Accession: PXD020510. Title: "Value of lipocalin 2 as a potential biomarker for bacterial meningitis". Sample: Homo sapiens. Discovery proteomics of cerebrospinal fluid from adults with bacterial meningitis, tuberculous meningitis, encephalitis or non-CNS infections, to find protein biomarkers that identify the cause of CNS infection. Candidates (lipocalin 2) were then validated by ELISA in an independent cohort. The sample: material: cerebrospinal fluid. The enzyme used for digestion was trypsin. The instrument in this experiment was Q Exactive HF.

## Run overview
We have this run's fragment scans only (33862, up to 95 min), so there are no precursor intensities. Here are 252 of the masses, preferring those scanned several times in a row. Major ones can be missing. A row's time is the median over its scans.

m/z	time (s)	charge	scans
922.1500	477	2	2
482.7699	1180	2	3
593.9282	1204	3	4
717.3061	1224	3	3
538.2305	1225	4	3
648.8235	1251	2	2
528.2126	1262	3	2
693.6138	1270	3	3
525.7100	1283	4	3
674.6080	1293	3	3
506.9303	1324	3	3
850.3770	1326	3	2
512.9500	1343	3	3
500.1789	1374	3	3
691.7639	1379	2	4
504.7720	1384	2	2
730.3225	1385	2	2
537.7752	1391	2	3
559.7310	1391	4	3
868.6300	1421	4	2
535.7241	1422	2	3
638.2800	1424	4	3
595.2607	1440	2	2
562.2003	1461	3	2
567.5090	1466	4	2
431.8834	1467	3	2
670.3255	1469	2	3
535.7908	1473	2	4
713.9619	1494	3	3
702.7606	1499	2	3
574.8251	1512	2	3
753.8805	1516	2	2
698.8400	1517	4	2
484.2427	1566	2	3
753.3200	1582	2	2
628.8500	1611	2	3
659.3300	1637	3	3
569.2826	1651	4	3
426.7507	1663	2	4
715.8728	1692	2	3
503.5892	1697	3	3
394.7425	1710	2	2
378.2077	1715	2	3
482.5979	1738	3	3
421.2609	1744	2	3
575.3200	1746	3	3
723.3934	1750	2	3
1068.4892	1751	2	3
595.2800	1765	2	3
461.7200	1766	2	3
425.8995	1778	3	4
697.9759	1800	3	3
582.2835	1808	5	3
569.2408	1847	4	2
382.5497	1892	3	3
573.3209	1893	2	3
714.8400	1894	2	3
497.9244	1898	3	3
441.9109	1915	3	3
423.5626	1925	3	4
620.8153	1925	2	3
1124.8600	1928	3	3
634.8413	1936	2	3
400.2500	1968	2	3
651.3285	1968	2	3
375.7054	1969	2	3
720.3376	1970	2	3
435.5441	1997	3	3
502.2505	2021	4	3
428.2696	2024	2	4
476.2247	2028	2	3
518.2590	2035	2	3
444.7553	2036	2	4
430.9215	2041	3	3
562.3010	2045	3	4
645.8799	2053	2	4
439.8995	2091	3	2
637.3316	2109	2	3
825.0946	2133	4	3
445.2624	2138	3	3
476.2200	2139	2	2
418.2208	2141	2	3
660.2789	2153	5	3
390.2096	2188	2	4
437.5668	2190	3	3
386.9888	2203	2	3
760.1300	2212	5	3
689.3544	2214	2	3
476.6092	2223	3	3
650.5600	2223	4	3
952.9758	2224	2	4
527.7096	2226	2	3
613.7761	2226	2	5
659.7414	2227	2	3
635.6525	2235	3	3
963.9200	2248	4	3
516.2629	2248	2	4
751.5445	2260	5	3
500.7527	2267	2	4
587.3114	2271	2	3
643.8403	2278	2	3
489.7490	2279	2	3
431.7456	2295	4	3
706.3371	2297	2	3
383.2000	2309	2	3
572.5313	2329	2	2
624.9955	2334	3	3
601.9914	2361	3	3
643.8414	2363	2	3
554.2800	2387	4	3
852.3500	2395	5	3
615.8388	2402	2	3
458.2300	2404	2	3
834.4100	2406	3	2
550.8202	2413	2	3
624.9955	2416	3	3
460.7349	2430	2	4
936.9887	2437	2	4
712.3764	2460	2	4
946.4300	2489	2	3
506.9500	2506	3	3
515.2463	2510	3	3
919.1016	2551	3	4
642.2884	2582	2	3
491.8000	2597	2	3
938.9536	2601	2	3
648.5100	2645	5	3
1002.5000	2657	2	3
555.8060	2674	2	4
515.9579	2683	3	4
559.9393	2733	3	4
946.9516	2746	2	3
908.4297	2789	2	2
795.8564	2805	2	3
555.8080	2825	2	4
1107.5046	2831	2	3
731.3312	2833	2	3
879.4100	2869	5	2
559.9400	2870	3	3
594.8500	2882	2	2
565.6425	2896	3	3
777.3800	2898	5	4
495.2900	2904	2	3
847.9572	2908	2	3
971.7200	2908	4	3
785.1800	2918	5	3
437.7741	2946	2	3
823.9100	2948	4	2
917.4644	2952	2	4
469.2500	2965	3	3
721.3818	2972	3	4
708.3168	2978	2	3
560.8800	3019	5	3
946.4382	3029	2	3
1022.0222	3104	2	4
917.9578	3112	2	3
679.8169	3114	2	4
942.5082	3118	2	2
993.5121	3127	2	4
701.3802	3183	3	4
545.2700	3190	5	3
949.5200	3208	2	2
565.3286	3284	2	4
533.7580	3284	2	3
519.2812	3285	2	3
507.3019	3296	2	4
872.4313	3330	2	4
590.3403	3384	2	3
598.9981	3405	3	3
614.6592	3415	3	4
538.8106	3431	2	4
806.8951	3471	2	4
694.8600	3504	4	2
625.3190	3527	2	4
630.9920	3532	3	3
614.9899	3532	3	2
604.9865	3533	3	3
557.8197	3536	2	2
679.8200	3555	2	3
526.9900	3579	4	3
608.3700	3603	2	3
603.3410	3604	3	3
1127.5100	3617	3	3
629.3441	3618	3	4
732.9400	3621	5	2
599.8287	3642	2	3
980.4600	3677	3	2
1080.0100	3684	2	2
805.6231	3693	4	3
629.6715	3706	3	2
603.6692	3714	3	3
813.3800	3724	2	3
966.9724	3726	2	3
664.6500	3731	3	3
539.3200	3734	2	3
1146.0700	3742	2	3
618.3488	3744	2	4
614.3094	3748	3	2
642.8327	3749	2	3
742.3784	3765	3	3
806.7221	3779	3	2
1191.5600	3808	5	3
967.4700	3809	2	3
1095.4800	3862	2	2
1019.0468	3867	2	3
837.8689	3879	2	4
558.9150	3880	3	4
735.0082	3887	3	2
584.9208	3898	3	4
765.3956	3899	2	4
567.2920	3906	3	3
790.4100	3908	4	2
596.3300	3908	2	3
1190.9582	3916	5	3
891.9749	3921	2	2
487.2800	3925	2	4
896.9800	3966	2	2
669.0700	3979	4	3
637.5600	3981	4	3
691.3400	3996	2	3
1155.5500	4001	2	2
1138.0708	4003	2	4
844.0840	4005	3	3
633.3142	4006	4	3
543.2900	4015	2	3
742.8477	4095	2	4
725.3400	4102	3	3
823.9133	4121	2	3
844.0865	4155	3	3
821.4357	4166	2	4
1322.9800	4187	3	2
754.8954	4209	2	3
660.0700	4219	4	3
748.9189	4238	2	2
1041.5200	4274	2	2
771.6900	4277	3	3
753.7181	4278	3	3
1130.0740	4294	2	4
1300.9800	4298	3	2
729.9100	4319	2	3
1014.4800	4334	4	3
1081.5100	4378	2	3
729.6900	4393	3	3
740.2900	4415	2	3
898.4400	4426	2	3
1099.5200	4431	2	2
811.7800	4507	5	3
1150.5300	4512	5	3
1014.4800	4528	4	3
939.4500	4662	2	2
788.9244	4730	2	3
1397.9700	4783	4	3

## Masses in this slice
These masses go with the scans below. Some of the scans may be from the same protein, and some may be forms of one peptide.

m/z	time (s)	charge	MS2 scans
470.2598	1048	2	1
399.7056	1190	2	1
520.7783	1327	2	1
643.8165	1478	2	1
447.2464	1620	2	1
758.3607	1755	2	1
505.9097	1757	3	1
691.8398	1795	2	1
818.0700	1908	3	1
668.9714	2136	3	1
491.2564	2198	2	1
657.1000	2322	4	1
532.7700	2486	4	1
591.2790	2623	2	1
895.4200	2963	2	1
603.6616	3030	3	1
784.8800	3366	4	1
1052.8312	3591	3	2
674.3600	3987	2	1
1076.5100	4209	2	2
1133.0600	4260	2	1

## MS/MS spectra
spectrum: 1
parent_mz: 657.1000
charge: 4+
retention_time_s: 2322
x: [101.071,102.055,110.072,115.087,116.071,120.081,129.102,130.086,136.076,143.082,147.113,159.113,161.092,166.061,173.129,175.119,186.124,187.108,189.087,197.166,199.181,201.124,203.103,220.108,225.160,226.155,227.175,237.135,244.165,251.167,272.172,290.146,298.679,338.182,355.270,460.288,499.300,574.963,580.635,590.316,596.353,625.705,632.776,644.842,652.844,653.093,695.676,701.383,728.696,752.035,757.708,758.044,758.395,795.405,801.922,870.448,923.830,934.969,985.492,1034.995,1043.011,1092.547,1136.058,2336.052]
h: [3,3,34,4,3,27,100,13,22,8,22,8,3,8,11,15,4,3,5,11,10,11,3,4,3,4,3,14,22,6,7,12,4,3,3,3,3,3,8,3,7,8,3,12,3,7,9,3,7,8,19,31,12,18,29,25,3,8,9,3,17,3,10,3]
Annotation:
y1 +R 175.119
y4 2+ +RIG 251.167
y9 3+ 338.182
y11 2+ +YL 644.842
y12 2+ +I 701.383
y14 2+ +SN 801.922
y15 2+ +H 870.448
y15 3+ 580.635
y16 2+ +E 934.969
y17 2+ +T 985.492
y18 2+ +D 1043.011
y18 3+ 695.676
y19 2+ +V 1092.547
y19 3+ 728.696
y20 2+ +S 1136.058
y20 3+ 757.708
y21 3+ +I 795.405
b3 +KLI 355.270
b2-NH3 225.160
prec-NH3 4+ 652.844
int(SV-CO) 159.113
int(IS-CO) 173.129
int(SV) 187.108
int(LI-CO) 199.181
int(IS) 201.124
int(LI) 227.175
Q immonium 101.071
E immonium 102.055
H immonium 110.072
Y immonium 136.076
prec-NH3 4+ isotope 653.093
y20 3+ isotope 758.044
What it could be:
1) KLISVDTEHSNIYLQNGPDRIGR [almost certain, 99%]

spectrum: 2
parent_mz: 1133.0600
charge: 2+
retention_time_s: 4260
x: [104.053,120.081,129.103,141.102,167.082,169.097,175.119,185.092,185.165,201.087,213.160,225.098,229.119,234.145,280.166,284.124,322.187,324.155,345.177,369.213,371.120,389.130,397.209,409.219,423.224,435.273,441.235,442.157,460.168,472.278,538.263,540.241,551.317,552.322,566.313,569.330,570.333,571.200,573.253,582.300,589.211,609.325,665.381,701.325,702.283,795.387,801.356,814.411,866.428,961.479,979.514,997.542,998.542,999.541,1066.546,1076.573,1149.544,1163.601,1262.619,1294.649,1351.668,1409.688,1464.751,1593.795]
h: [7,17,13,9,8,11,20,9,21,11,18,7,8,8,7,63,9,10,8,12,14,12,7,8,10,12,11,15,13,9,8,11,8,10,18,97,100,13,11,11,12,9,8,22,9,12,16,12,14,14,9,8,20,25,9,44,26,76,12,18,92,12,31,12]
Annotation:
y1 +R 175.119
y2 +F 322.187
y3 +L 435.273
y4 +M 566.313
y5 +V 665.381
y7 +WQ 979.514
y8 +P 1076.573
y9 +S 1163.601
y10 +M 1294.649
y11 +G 1351.668
y12 +I 1464.751
y13 +E 1593.795
b2 +IV 213.160
b8 801.356
a2 185.165
int(EGSD) 389.130
M immonium 104.053
F immonium 120.081
What it could be:
1) IVEGSDAEIGMSPWQVMLFR [almost certain, 99%]

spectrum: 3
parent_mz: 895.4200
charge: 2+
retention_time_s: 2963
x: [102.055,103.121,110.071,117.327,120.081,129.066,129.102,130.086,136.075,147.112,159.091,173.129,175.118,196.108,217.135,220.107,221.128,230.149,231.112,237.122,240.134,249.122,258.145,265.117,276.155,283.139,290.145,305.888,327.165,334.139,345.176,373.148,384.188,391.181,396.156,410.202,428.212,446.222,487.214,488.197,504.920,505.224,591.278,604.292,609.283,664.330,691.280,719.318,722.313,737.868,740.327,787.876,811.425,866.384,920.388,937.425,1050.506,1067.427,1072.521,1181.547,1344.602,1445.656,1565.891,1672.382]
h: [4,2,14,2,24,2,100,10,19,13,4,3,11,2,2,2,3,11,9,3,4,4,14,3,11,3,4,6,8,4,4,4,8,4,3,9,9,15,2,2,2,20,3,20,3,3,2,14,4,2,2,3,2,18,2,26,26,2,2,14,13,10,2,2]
Annotation:
y1 +K 147.112
y2 +E 276.155
y3 +D 391.181
y4 +N 505.224
y5 +V 604.292
y6 +D 719.318
y7 +F 866.384
y8 +A 937.425
y9 +L 1050.506
y10 +M 1181.547
y10 2+ 591.278
y11 +Y 1344.602
y12 +T 1445.656
b3 +DTK 345.176
b4 +T 446.222
b5 +Y 609.283
b6 +M 740.327
y1-H2O 129.102
y1-NH3 130.086
y2-H2O 258.145
y4-H2O 487.214
y4-NH3 488.197
y8-NH3 920.388
b3-H2O 327.165
b4-H2O 428.212
b6-H2O 722.313
int(TK) 230.149
int(TY-CO) 237.122
int(TY) 265.117
int(AFD) 334.139
int(TYM) 396.156
E immonium 102.055
F immonium 120.081
Y immonium 136.075
What it could be:
1) DTKTYMLAFDVNDEK [almost certain, 99%]

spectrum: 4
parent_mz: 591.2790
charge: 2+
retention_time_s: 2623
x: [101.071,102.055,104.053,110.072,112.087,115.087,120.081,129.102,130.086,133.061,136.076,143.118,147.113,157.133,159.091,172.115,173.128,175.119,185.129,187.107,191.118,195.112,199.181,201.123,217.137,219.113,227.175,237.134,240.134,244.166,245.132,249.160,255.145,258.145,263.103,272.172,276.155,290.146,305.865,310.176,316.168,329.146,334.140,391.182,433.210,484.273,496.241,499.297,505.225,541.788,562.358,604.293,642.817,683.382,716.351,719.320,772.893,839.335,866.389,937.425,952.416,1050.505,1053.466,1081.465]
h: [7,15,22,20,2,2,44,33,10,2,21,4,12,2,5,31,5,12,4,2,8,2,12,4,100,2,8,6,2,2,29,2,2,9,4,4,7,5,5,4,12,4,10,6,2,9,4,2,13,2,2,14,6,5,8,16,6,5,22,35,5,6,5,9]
Against scan 3, this peptide measures about 608.28 Da lighter. Recurring here: that scan's y2, y3, y4, y5, y6, y7, y8 and y9.
Annotation:
y1 +K 147.113
y2 +E 276.155
y3 +D 391.182
y4 +N 505.225
y5 +V 604.293
y6 +D 719.320
y7 +F 866.389
y8 +A 937.425
y9 +L 1050.505
b2 +ML 245.132
b3 +A 316.168
y1-H2O 129.102
y1-NH3 130.086
y2-H2O 258.145
a2 217.137
int(LA-CO) 157.133
int(LA) 185.129
int(AF-CO) 191.118
int(AF) 219.113
int(FD) 263.103
int(DVN) 329.146
int(AFD) 334.140
int(AFDV) 433.210
E immonium 102.055
M immonium 104.053
F immonium 120.081
What it could be:
1) MLAFDVNDEK [almost certain, 99%]

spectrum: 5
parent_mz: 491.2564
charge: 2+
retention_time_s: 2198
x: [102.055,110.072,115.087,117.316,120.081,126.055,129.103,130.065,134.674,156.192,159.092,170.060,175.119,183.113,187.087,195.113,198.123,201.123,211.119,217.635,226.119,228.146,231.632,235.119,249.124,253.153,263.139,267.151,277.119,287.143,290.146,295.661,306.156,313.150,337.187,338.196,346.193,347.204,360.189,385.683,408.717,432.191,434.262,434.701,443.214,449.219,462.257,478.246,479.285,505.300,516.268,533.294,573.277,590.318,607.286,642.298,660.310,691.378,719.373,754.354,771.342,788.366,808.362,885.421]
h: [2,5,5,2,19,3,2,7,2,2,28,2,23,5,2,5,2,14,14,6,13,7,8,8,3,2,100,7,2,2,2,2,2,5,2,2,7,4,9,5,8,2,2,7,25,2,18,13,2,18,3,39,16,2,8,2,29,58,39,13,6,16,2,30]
Annotation:
y2 +PF 263.139
y3 +W 449.219
b2 +AR 228.146
b4 +PH 462.257
b4 2+ 231.632
b5 +A 533.294
b5 2+ 267.151
b6 +W 719.373
b6 2+ 360.189
b7 2+ +P 408.717
b2-NH3 211.119
b5-NH3 516.268
a4 434.262
a5 505.300
a6 691.378
int(PH) 235.119
int(PHA) 306.156
H immonium 110.072
F immonium 120.081
W immonium 159.092
What it could be:
1) ARPHAWPF [highly likely, 95%]

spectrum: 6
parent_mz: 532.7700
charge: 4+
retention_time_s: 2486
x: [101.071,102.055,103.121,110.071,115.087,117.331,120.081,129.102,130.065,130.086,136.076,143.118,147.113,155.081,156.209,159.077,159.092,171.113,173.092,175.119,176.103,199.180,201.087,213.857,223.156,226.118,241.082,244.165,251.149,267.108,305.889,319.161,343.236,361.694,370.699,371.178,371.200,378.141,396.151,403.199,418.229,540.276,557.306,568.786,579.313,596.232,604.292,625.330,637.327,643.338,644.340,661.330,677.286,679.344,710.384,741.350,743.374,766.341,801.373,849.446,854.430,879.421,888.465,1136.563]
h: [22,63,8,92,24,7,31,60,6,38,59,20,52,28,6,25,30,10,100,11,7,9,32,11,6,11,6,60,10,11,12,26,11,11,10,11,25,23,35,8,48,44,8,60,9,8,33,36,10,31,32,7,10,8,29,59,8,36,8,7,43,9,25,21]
Annotation:
y1 +K 147.113
y3 +GD 319.161
y4 +V 418.229
y6 +AD 604.292
y7 +H 741.350
y7 2+ 371.178
y8 +L 854.430
y10 2+ +PQ 540.276
y11 +G 1136.563
y11 2+ 568.786
y12 2+ +L 625.330
y14 2+ +GI 710.384
y16 3+ +HL 557.306
y18 3+ +EE 643.338
b2 +AE 201.087
b5 +EEH 596.232
b7 +LG 766.341
b8 +I 879.421
b19 3+ 661.330
y1-H2O 129.102
y1-NH3 130.086
a2 173.092
int(LG-CO) 143.118
int(GP) 155.081
int(LG) 171.113
int(HL-CO) 223.156
int(PQ) 226.118
int(HL) 251.149
int(EH) 267.108
int(EEH-H2O) 378.141
int(EEH) 396.151
Q immonium 101.071
E immonium 102.055
H immonium 110.071
What it could be:
1) AEEEHLGILGPQLHADVGDK [almost certain, 99%]

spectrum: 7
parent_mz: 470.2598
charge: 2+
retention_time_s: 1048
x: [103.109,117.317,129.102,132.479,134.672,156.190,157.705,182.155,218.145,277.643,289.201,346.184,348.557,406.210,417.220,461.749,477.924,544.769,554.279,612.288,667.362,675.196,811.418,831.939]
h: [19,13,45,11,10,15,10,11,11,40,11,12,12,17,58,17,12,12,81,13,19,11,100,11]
Annotation:
y3 +NGR 346.184
y4 +A 417.220
y5 +H 554.279
y5 2+ 277.643
y6 +L 667.362
y8 +GS 811.418
y8 2+ 406.210
prec-NH3 2+ 461.749
What it could be:
1) KGSLHANGR [almost certain, 99%]

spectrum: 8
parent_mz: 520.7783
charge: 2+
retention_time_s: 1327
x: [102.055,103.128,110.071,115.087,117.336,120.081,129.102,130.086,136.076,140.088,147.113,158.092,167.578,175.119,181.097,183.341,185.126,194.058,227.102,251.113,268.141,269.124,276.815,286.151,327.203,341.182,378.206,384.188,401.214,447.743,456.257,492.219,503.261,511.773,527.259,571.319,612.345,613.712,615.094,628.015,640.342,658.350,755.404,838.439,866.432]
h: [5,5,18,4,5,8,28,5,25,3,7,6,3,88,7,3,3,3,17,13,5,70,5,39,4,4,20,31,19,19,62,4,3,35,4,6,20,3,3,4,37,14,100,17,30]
Annotation:
y1 +R 175.119
y3 +PE 401.214
y5 +GI 571.319
y6 +S 658.350
y7 +P 755.404
y7 2+ 378.206
y8 2+ +R 456.257
b2 +ER 286.151
b5 +PSG 527.259
b6 +I 640.342
b8 +PE 866.432
y1-NH3 158.092
y3-NH3 384.188
y8-NH3 2+ 447.743
b2-H2O 268.141
b2-NH3 269.124
a1 102.055
a6 612.345
a8 838.439
prec-H2O 2+ 511.773
int(PE) 227.102
What it could be:
1) ERPSGIPER [almost certain, 99%]

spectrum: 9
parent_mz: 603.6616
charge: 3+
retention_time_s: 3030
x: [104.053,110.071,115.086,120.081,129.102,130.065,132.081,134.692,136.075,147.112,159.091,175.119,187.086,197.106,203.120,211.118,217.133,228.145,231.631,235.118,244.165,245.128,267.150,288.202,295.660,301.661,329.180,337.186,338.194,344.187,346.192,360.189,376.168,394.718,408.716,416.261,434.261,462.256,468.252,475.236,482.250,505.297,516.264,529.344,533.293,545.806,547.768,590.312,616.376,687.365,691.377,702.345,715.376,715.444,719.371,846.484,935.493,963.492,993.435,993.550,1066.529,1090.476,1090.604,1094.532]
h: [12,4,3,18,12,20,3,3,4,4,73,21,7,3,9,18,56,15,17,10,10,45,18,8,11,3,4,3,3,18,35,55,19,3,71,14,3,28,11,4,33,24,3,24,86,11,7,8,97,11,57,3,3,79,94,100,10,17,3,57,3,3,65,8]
Compared with scan 5, the neutral mass is about 827.46 Da heavier. The peaks in common include that scan's b2, b4, b4 2+, b5, b5 2+, b6, b6 2+ and b7 2+. Moved by the same mass: that scan's y2 to 1090.604 (y9 here).
Annotation:
y1 +R 175.119
y2 +L 288.202
y3 +Q 416.261
y4 +L 529.344
y5 +S 616.376
y6 +V 715.444
y7 +M 846.484
y8 +F 993.550
y9 +P 1090.604
y9 2+ 545.806
b2 +AR 228.145
b4 +PH 462.256
b4 2+ 231.631
b5 +A 533.293
b5 2+ 267.150
b6 +W 719.371
b6 2+ 360.189
b7 2+ +P 408.716
b8 +F 963.492
b8 2+ 482.250
b9 +M 1094.532
b9 2+ 547.768
b2-NH3 211.118
b5-NH3 516.264
b6-NH3 702.345
a4 434.261
a5 505.297
a6 691.377
a8 935.493
int(PF-CO) 217.133
int(PH) 235.118
int(PF) 245.128
int(SLQ) 329.180
int(PFM) 376.168
int(PFMV) 475.236
M immonium 104.053
H immonium 110.071
F immonium 120.081
W immonium 159.091
What it could be:
1) ARPHAWPFMVSLQLR [almost certain, 99%]

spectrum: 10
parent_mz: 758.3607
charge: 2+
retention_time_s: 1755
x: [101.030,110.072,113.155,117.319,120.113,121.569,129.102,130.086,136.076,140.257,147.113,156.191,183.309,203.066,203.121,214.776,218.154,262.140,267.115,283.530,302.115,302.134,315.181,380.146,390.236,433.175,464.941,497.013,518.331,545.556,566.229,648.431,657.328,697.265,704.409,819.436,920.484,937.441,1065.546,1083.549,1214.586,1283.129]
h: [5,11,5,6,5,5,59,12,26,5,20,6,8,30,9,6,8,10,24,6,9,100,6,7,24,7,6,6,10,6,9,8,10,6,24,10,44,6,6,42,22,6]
Annotation:
y1 +K 147.113
y2 +D 262.140
y3 +K 390.236
y4 +K 518.331
y5 +W 704.409
y6 +D 819.436
y7 +T 920.484
y8 +Y 1083.549
y9 +M 1214.586
y10 2+ +V 657.328
b2 +SD 203.066
b3 +V 302.134
b4 +M 433.175
y1-H2O 129.102
y1-NH3 130.086
y8-H2O 1065.546
int(DW) 302.115
int(WK) 315.181
int(YTD) 380.146
int(YTDW) 566.229
Y immonium 136.076
What it could be:
1) SDVMYTDWKKDK [almost certain, 99%]

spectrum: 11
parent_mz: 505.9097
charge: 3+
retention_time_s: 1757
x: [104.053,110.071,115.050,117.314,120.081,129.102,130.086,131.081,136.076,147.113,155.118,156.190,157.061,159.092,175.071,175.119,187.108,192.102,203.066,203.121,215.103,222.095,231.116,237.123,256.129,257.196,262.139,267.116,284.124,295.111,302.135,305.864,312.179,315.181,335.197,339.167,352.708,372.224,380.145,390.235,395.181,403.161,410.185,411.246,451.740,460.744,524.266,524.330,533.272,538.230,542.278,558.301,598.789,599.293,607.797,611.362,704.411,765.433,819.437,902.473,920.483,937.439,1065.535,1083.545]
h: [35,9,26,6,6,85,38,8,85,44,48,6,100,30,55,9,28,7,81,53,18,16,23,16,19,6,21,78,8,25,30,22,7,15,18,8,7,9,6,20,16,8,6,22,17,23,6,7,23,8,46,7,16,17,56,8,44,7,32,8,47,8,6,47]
The same neutral mass as scan 10, in a different charge state and at about the same time. Recurring here: that scan's b3, y1, y2, y3, y5, y6, y7 and y8.
Annotation:
y1 +K 147.113
y2 +D 262.139
y3 +K 390.235
y5 +WK 704.411
y5 2+ 352.708
y6 +D 819.437
y7 +T 920.483
y7 2+ 460.744
y8 +Y 1083.545
y8 2+ 542.278
y9 2+ +M 607.797
b2 +SD 203.066
b3 +V 302.135
y1-H2O 129.102
y1-NH3 130.086
y3-H2O 372.224
y3-NH3 2+ 187.108
y7-H2O 902.473
y7-H2O 2+ 451.740
y8-H2O 1065.535
y8-H2O 2+ 533.272
y9-H2O 2+ 598.789
b3-H2O 284.124
a2 175.071
int(VM-CO) 203.121
int(DV) 215.103
int(VM) 231.116
int(KK) 257.196
int(MY-CO) 267.116
int(MY) 295.111
int(WK) 315.181
int(YTD) 380.145
int(TDW) 403.161
int(DWKK) 558.301
M immonium 104.053
Y immonium 136.076
W immonium 159.092
y9-H2O 2+ isotope 599.293
What it could be:
1) SDVMYTDWKKDK [almost certain, 99%]
Probably co-isolated: QEYDESGPSIVHR, 3+, precursor 506.24. Ions: y1 175.119, y2 312.179, y3 411.246, y4 524.330, y5 611.362, y7 765.433

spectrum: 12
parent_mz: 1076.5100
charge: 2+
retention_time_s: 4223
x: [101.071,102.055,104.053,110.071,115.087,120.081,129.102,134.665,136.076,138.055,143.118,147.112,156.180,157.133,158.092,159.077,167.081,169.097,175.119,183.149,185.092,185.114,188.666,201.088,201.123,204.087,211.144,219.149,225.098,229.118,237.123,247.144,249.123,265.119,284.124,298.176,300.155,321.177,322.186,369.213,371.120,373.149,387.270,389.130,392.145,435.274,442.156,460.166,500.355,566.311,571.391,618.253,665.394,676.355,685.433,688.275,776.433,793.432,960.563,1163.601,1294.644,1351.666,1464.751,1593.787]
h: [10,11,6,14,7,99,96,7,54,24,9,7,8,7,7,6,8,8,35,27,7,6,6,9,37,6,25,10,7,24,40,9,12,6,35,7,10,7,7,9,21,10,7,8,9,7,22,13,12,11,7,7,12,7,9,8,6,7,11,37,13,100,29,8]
Compared with scan 2, the neutral mass is about 113.10 Da lighter. Shared peaks include scan 2's y2, y3, y4, y9, y10, y11, y12 and y13.
Annotation:
y1 +R 175.119
y2 +F 322.186
y3 +L 435.274
y4 +M 566.311
y6 +QV 793.432
y9 +SPW 1163.601
y10 +M 1294.644
y11 +G 1351.666
y12 +I 1464.751
y13 +E 1593.787
b2 +VE 229.118
b7 688.275
y1-NH3 158.092
a2 201.123
int(EIG) 300.155
int(EGSD) 389.130
Q immonium 101.071
E immonium 102.055
M immonium 104.053
F immonium 120.081
What it could be:
1) VEGSDAEIGMSPWQVMLFR [almost certain, 99%]

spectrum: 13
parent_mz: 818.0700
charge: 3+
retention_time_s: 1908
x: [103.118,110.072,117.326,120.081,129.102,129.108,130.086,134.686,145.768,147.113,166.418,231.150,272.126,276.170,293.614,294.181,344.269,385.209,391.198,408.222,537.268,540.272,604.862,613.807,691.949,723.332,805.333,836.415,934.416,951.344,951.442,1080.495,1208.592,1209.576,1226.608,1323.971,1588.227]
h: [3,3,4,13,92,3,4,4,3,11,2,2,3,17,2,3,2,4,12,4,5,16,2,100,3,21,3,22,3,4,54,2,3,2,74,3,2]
Annotation: -
What it could be: not identified

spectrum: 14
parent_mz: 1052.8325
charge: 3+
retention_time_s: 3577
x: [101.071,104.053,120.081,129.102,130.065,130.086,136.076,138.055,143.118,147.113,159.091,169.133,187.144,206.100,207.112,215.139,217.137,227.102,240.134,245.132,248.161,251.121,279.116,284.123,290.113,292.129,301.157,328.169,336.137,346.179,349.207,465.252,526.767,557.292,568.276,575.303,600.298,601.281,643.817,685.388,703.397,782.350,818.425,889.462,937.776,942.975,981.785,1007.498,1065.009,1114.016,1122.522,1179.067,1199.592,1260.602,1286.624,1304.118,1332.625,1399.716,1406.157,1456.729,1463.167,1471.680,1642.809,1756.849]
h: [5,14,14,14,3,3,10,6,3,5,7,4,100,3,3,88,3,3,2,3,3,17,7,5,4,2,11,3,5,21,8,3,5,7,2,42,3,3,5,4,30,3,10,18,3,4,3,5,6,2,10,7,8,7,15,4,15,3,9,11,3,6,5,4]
Annotation:
y1 +K 147.113
y2 +T 248.161
y3 +T 349.207
y5 +PE 575.303
y6 +K 703.397
y7 +D 818.425
y8 +A 889.462
y9 2+ +Y 526.767
y10 +F 1199.592
y10 2+ 600.298
y11 +S 1286.624
y11 2+ 643.817
y12 +L 1399.716
y13 +G 1456.729
y14 +W 1642.809
y15 +N 1756.849
y16 2+ +K 942.975
y17 2+ +E 1007.498
y18 2+ +D 1065.009
y19 2+ +D 1122.522
y20 2+ +L 1179.067
y21 2+ +Y 1260.602
y22 2+ +S 1304.118
y23 2+ +G 1332.625
y24 2+ +F 1406.157
y24 3+ 937.776
y25 2+ +M 1471.680
b2 +TL 215.139
b3 +M 346.179
y1-H2O 129.102
y1-NH3 130.086
y5-H2O 557.292
y6-H2O 685.388
y19-NH3 2+ 1114.016
y25-NH3 2+ 1463.167
b3-H2O 328.169
b7-H2O 782.350
a2 187.144
int(LM-CO) 217.137
int(PE) 227.102
int(LM) 245.132
int(MF-CO) 251.121
int(MF) 279.116
int(FGS) 292.129
int(MFG) 336.137
M immonium 104.053
F immonium 120.081
Y immonium 136.076
W immonium 159.091
What it could be:
1) TLMFGSYLDDEKNWGLSFYADKPETTK [almost certain, 99%]

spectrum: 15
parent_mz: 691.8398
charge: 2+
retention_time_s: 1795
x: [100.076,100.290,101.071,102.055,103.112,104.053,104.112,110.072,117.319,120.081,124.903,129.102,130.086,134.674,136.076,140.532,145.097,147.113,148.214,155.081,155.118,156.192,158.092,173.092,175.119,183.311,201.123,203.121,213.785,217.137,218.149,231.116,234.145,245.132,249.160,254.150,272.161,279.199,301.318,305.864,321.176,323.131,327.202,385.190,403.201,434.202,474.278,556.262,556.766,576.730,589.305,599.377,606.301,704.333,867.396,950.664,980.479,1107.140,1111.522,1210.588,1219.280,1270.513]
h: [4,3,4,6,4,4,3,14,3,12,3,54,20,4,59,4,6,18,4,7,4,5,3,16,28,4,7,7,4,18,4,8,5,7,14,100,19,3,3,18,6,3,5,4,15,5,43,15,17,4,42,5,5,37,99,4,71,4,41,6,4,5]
Annotation:
y1 +R 175.119
y4 +GNK 474.278
y5 +D 589.305
y6 +D 704.333
y7 +Y 867.396
y7 2+ 434.202
y8 +L 980.479
y9 +M 1111.522
y9 2+ 556.262
y10 +V 1210.588
b2 +AT 173.092
b3 +V 272.161
b4 +M 403.201
y1-NH3 158.092
b2-H2O 155.081
b3-H2O 254.150
b4-H2O 385.190
a2 145.097
int(TV) 201.123
int(VM-CO) 203.121
int(ML-CO) 217.137
int(VM) 231.116
int(ML) 245.132
M immonium 104.053
Y immonium 136.076
y9 2+ isotope 556.766
What it could be:
1) ATVMLYDDGNKR [almost certain, 99%]

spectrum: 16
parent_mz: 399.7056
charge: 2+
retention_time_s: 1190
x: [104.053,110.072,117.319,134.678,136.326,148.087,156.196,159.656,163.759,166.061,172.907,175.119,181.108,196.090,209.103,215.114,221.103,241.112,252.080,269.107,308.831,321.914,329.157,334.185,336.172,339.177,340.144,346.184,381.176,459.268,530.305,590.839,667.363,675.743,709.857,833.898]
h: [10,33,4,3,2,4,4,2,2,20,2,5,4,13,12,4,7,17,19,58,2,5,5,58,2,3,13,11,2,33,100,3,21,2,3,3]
Annotation:
y1 +R 175.119
y3 +NG 346.184
y4 +I 459.268
y5 +A 530.305
y6 +H 667.363
y6 2+ 334.185
b2 +MH 269.107
b3 +A 340.144
y2-NH3 215.114
y3-NH3 329.157
a2 241.112
int(HA-CO) 181.108
int(HA) 209.103
M immonium 104.053
H immonium 110.072
What it could be:
1) MHAINGR [almost certain, 99%]

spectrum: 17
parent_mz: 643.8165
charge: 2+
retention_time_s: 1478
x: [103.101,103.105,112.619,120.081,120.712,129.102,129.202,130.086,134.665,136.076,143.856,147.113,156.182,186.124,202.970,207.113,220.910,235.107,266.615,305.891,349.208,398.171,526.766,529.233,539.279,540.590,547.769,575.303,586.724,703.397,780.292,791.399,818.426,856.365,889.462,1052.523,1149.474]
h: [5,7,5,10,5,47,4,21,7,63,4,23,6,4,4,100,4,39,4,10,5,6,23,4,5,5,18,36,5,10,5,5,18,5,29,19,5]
Against scan 14, the neutral mass is about 1869.86 Da lighter. The peaks in common include scan 14's y1, y3, y5, y6, y7, y8 and y9 2+.
Annotation:
y1 +K 147.113
y3 +TT 349.208
y5 +PE 575.303
y6 +K 703.397
y7 +D 818.426
y8 +A 889.462
y9 +Y 1052.523
y9 2+ 526.766
b2 +SF 235.107
b3 +Y 398.171
y1-H2O 129.102
y1-NH3 130.086
a2 207.113
F immonium 120.081
Y immonium 136.076
What it could be:
1) SFYADKPETTK [almost certain, 99%]

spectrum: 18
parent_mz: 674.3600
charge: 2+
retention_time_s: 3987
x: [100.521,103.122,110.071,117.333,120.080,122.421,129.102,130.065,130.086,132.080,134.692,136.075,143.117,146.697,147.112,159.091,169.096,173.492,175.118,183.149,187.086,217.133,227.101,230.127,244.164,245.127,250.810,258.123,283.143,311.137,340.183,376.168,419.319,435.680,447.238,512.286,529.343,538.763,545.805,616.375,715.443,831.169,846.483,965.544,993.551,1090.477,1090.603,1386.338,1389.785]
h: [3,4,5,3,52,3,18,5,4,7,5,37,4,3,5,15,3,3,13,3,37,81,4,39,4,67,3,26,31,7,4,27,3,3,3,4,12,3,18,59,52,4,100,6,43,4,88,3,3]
Relative to scan 9, the neutral mass is about 461.26 Da lighter. Shared peaks include scan 9's y1, y4, y5, y6, y7, y8, y9 and y9 2+.
Annotation:
y1 +R 175.118
y4 +LQL 529.343
y5 +S 616.375
y6 +V 715.443
y7 +M 846.483
y8 +F 993.551
y9 +P 1090.603
y9 2+ 545.805
b2 +AW 258.123
a2 230.127
int(PF-CO) 217.133
int(PF) 245.127
int(PFM) 376.168
F immonium 120.080
W immonium 159.091
What it could be:
1) AWPFMVSLQLR [almost certain, 99%]

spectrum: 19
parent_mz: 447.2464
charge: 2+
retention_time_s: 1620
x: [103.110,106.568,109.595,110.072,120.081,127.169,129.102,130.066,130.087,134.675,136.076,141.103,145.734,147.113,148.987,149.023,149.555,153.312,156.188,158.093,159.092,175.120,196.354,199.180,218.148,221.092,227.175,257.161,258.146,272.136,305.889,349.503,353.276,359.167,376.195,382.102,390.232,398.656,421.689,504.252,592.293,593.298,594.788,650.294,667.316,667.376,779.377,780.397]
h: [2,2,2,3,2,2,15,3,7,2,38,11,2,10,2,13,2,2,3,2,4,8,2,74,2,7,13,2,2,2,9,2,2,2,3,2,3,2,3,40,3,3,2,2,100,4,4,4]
Annotation:
y1 +R 175.120
y3 +SN 376.195
y5 +GA 504.252
y6 +Y 667.316
y7 +I 780.397
b2 +LI 227.175
y1-NH3 158.093
y2-NH3 272.136
y3-NH3 359.167
y6-NH3 650.294
a2 199.180
int(YG) 221.092
Y immonium 136.076
What it could be:
1) LIYGASNR [almost certain, 99%]

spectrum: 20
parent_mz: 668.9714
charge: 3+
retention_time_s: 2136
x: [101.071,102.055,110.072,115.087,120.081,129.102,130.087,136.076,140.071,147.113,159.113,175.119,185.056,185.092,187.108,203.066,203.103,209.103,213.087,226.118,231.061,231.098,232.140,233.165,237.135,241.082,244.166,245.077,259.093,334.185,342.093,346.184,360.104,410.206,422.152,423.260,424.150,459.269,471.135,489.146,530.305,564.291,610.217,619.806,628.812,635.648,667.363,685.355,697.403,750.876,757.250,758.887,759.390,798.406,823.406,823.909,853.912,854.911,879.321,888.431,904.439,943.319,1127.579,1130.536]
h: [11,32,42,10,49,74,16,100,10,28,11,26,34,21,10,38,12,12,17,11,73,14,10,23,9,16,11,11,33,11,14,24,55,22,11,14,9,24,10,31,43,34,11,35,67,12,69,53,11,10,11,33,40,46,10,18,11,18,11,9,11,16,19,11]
Compared with scan 16, the neutral mass is about 1206.50 Da heavier. Shared peaks include that scan's y1, y3, y4, y5, y6 and y6 2+.
Annotation:
y1 +R 175.119
y2 +G 232.140
y3 +N 346.184
y4 +I 459.269
y5 +A 530.305
y6 +H 667.363
y6 2+ 334.185
y7 +M 798.406
y10 +SNK 1127.579
y10 2+ 564.291
y11 2+ +E 628.812
y12 2+ +I 685.355
y13 2+ +F 758.887
y14 2+ +E 823.406
b2 +DD 231.061
b3 +E 360.104
b4 +E 489.146
y11-H2O 2+ 619.806
b3-H2O 342.093
b4-H2O 471.135
a2 203.066
int(HA) 209.103
int(EE-CO) 231.098
int(EE-H2O) 241.082
int(DE) 245.077
int(EE) 259.093
E immonium 102.055
H immonium 110.072
F immonium 120.081
y13 2+ isotope 759.390
y14 2+ isotope 823.909
What it could be:
1) DDEEFIESNKMHAINGR [almost certain, 99%]

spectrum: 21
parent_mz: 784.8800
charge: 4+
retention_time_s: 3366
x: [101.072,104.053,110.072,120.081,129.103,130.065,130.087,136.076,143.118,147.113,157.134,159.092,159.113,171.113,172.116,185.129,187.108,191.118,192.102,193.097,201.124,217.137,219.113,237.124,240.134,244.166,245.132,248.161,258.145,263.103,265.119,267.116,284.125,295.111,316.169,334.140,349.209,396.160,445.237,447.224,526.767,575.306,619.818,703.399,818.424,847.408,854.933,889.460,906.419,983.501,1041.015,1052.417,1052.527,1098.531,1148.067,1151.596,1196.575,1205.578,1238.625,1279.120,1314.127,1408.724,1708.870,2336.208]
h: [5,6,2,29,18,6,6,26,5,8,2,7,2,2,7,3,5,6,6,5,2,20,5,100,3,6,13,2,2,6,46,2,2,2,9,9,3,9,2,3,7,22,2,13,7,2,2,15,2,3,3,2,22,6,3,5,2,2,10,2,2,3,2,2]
Annotation:
y1 +K 147.113
y2 +T 248.161
y3 +T 349.209
y5 +PE 575.306
y6 +K 703.399
y7 +D 818.424
y8 +A 889.460
y8 2+ 445.237
y9 +Y 1052.527
y9 2+ 526.767
y10 +V 1151.596
y11 +S 1238.625
y11 2+ 619.818
y13 +GL 1408.724
y15 +NW 1708.870
y15 2+ 854.933
y17 2+ +EK 983.501
y18 2+ +D 1041.015
y19 2+ +N(deam) 1098.531
y20 2+ +V 1148.067
y21 2+ +D 1205.578
y22 2+ +F 1279.120
b2 +TY 265.119
b3 +M 396.160
y1-H2O 129.103
y1-NH3 130.087
y21-H2O 2+ 1196.575
a2 237.124
int(GL-CO) 143.118
int(LA-CO) 157.134
int(SV-CO) 159.113
int(GL) 171.113
int(LA) 185.129
int(SV) 187.108
int(AF-CO) 191.118
int(LS) 201.124
int(ML-CO) 217.137
int(AF) 219.113
int(EK-H2O) 240.134
int(ML) 245.132
int(EK) 258.145
int(FD) 263.103
int(YM-CO) 267.116
int(YM) 295.111
int(MLA) 316.169
int(AFD) 334.140
int(LAFD) 447.224
M immonium 104.053
F immonium 120.081
Y immonium 136.076
W immonium 159.092
What it could be:
1) TYMLAFDVN(deam)DEKNWGLSVYADKPETTK [almost certain, 98%]

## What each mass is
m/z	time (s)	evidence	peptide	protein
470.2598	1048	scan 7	KGSLHANGR	CP
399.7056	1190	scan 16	MHAINGR	CP
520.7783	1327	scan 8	ERPSGIPER	IGLV3-27 (or a close relative)
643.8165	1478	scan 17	SFYADKPETTK	ORM2
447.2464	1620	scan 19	LIYGASNR	-
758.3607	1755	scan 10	SDVMYTDWKKDK	ORM2
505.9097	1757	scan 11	SDVMYTDWKKDK	ORM2
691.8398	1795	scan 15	ATVMLYDDGNKR	VASP
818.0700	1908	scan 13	unlabelled	-
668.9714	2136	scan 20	DDEEFIESNKMHAINGR	CP
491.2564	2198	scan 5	ARPHAWPF	ELANE
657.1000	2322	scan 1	KLISVDTEHSNIYLQNGPDRIGR	CP
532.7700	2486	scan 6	AEEEHLGILGPQLHADVGDK	CP
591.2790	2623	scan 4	MLAFDVNDEK	ORM1
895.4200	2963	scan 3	DTKTYMLAFDVNDEK	ORM1
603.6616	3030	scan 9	ARPHAWPFMVSLQLR	ELANE
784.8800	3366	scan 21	TYMLAFDVN(deam)DEKNWGLSVYADKPETTK	ORM1
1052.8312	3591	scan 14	TLMFGSYLDDEKNWGLSFYADKPETTK	ORM2
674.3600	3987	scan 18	AWPFMVSLQLR	ELANE
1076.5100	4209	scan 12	VEGSDAEIGMSPWQVMLFR	F2
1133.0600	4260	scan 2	IVEGSDAEIGMSPWQVMLFR	F2

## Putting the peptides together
- Scans 1, 6, 7, 16 and 20: 5 peptides of Ceruloplasmin (CP, P00450). These scans cover residues 43-65, 562-570, 800-819 and 948-964 of its 1065 residues.
- Scans 2 and 12: 2 peptides of Prothrombin (F2, P00734). These scans cover residues 364-383 of its 622 residues.
- Scans 3, 4 and 21: 3 peptides of Alpha-1-acid glycoprotein 1 (ORM1, P02763). These scans cover residues 124-153 of its 201 residues.
- Scans 5, 9 and 18: 3 peptides of Neutrophil elastase (ELANE, P08246). These scans cover residues 36-50 of its 267 residues.
- Scans 10, 11, 14 and 17: 3 peptides of Alpha-1-acid glycoprotein 2 (ORM2, P19652). These scans cover residues 127-153 and 171-182 of its 201 residues.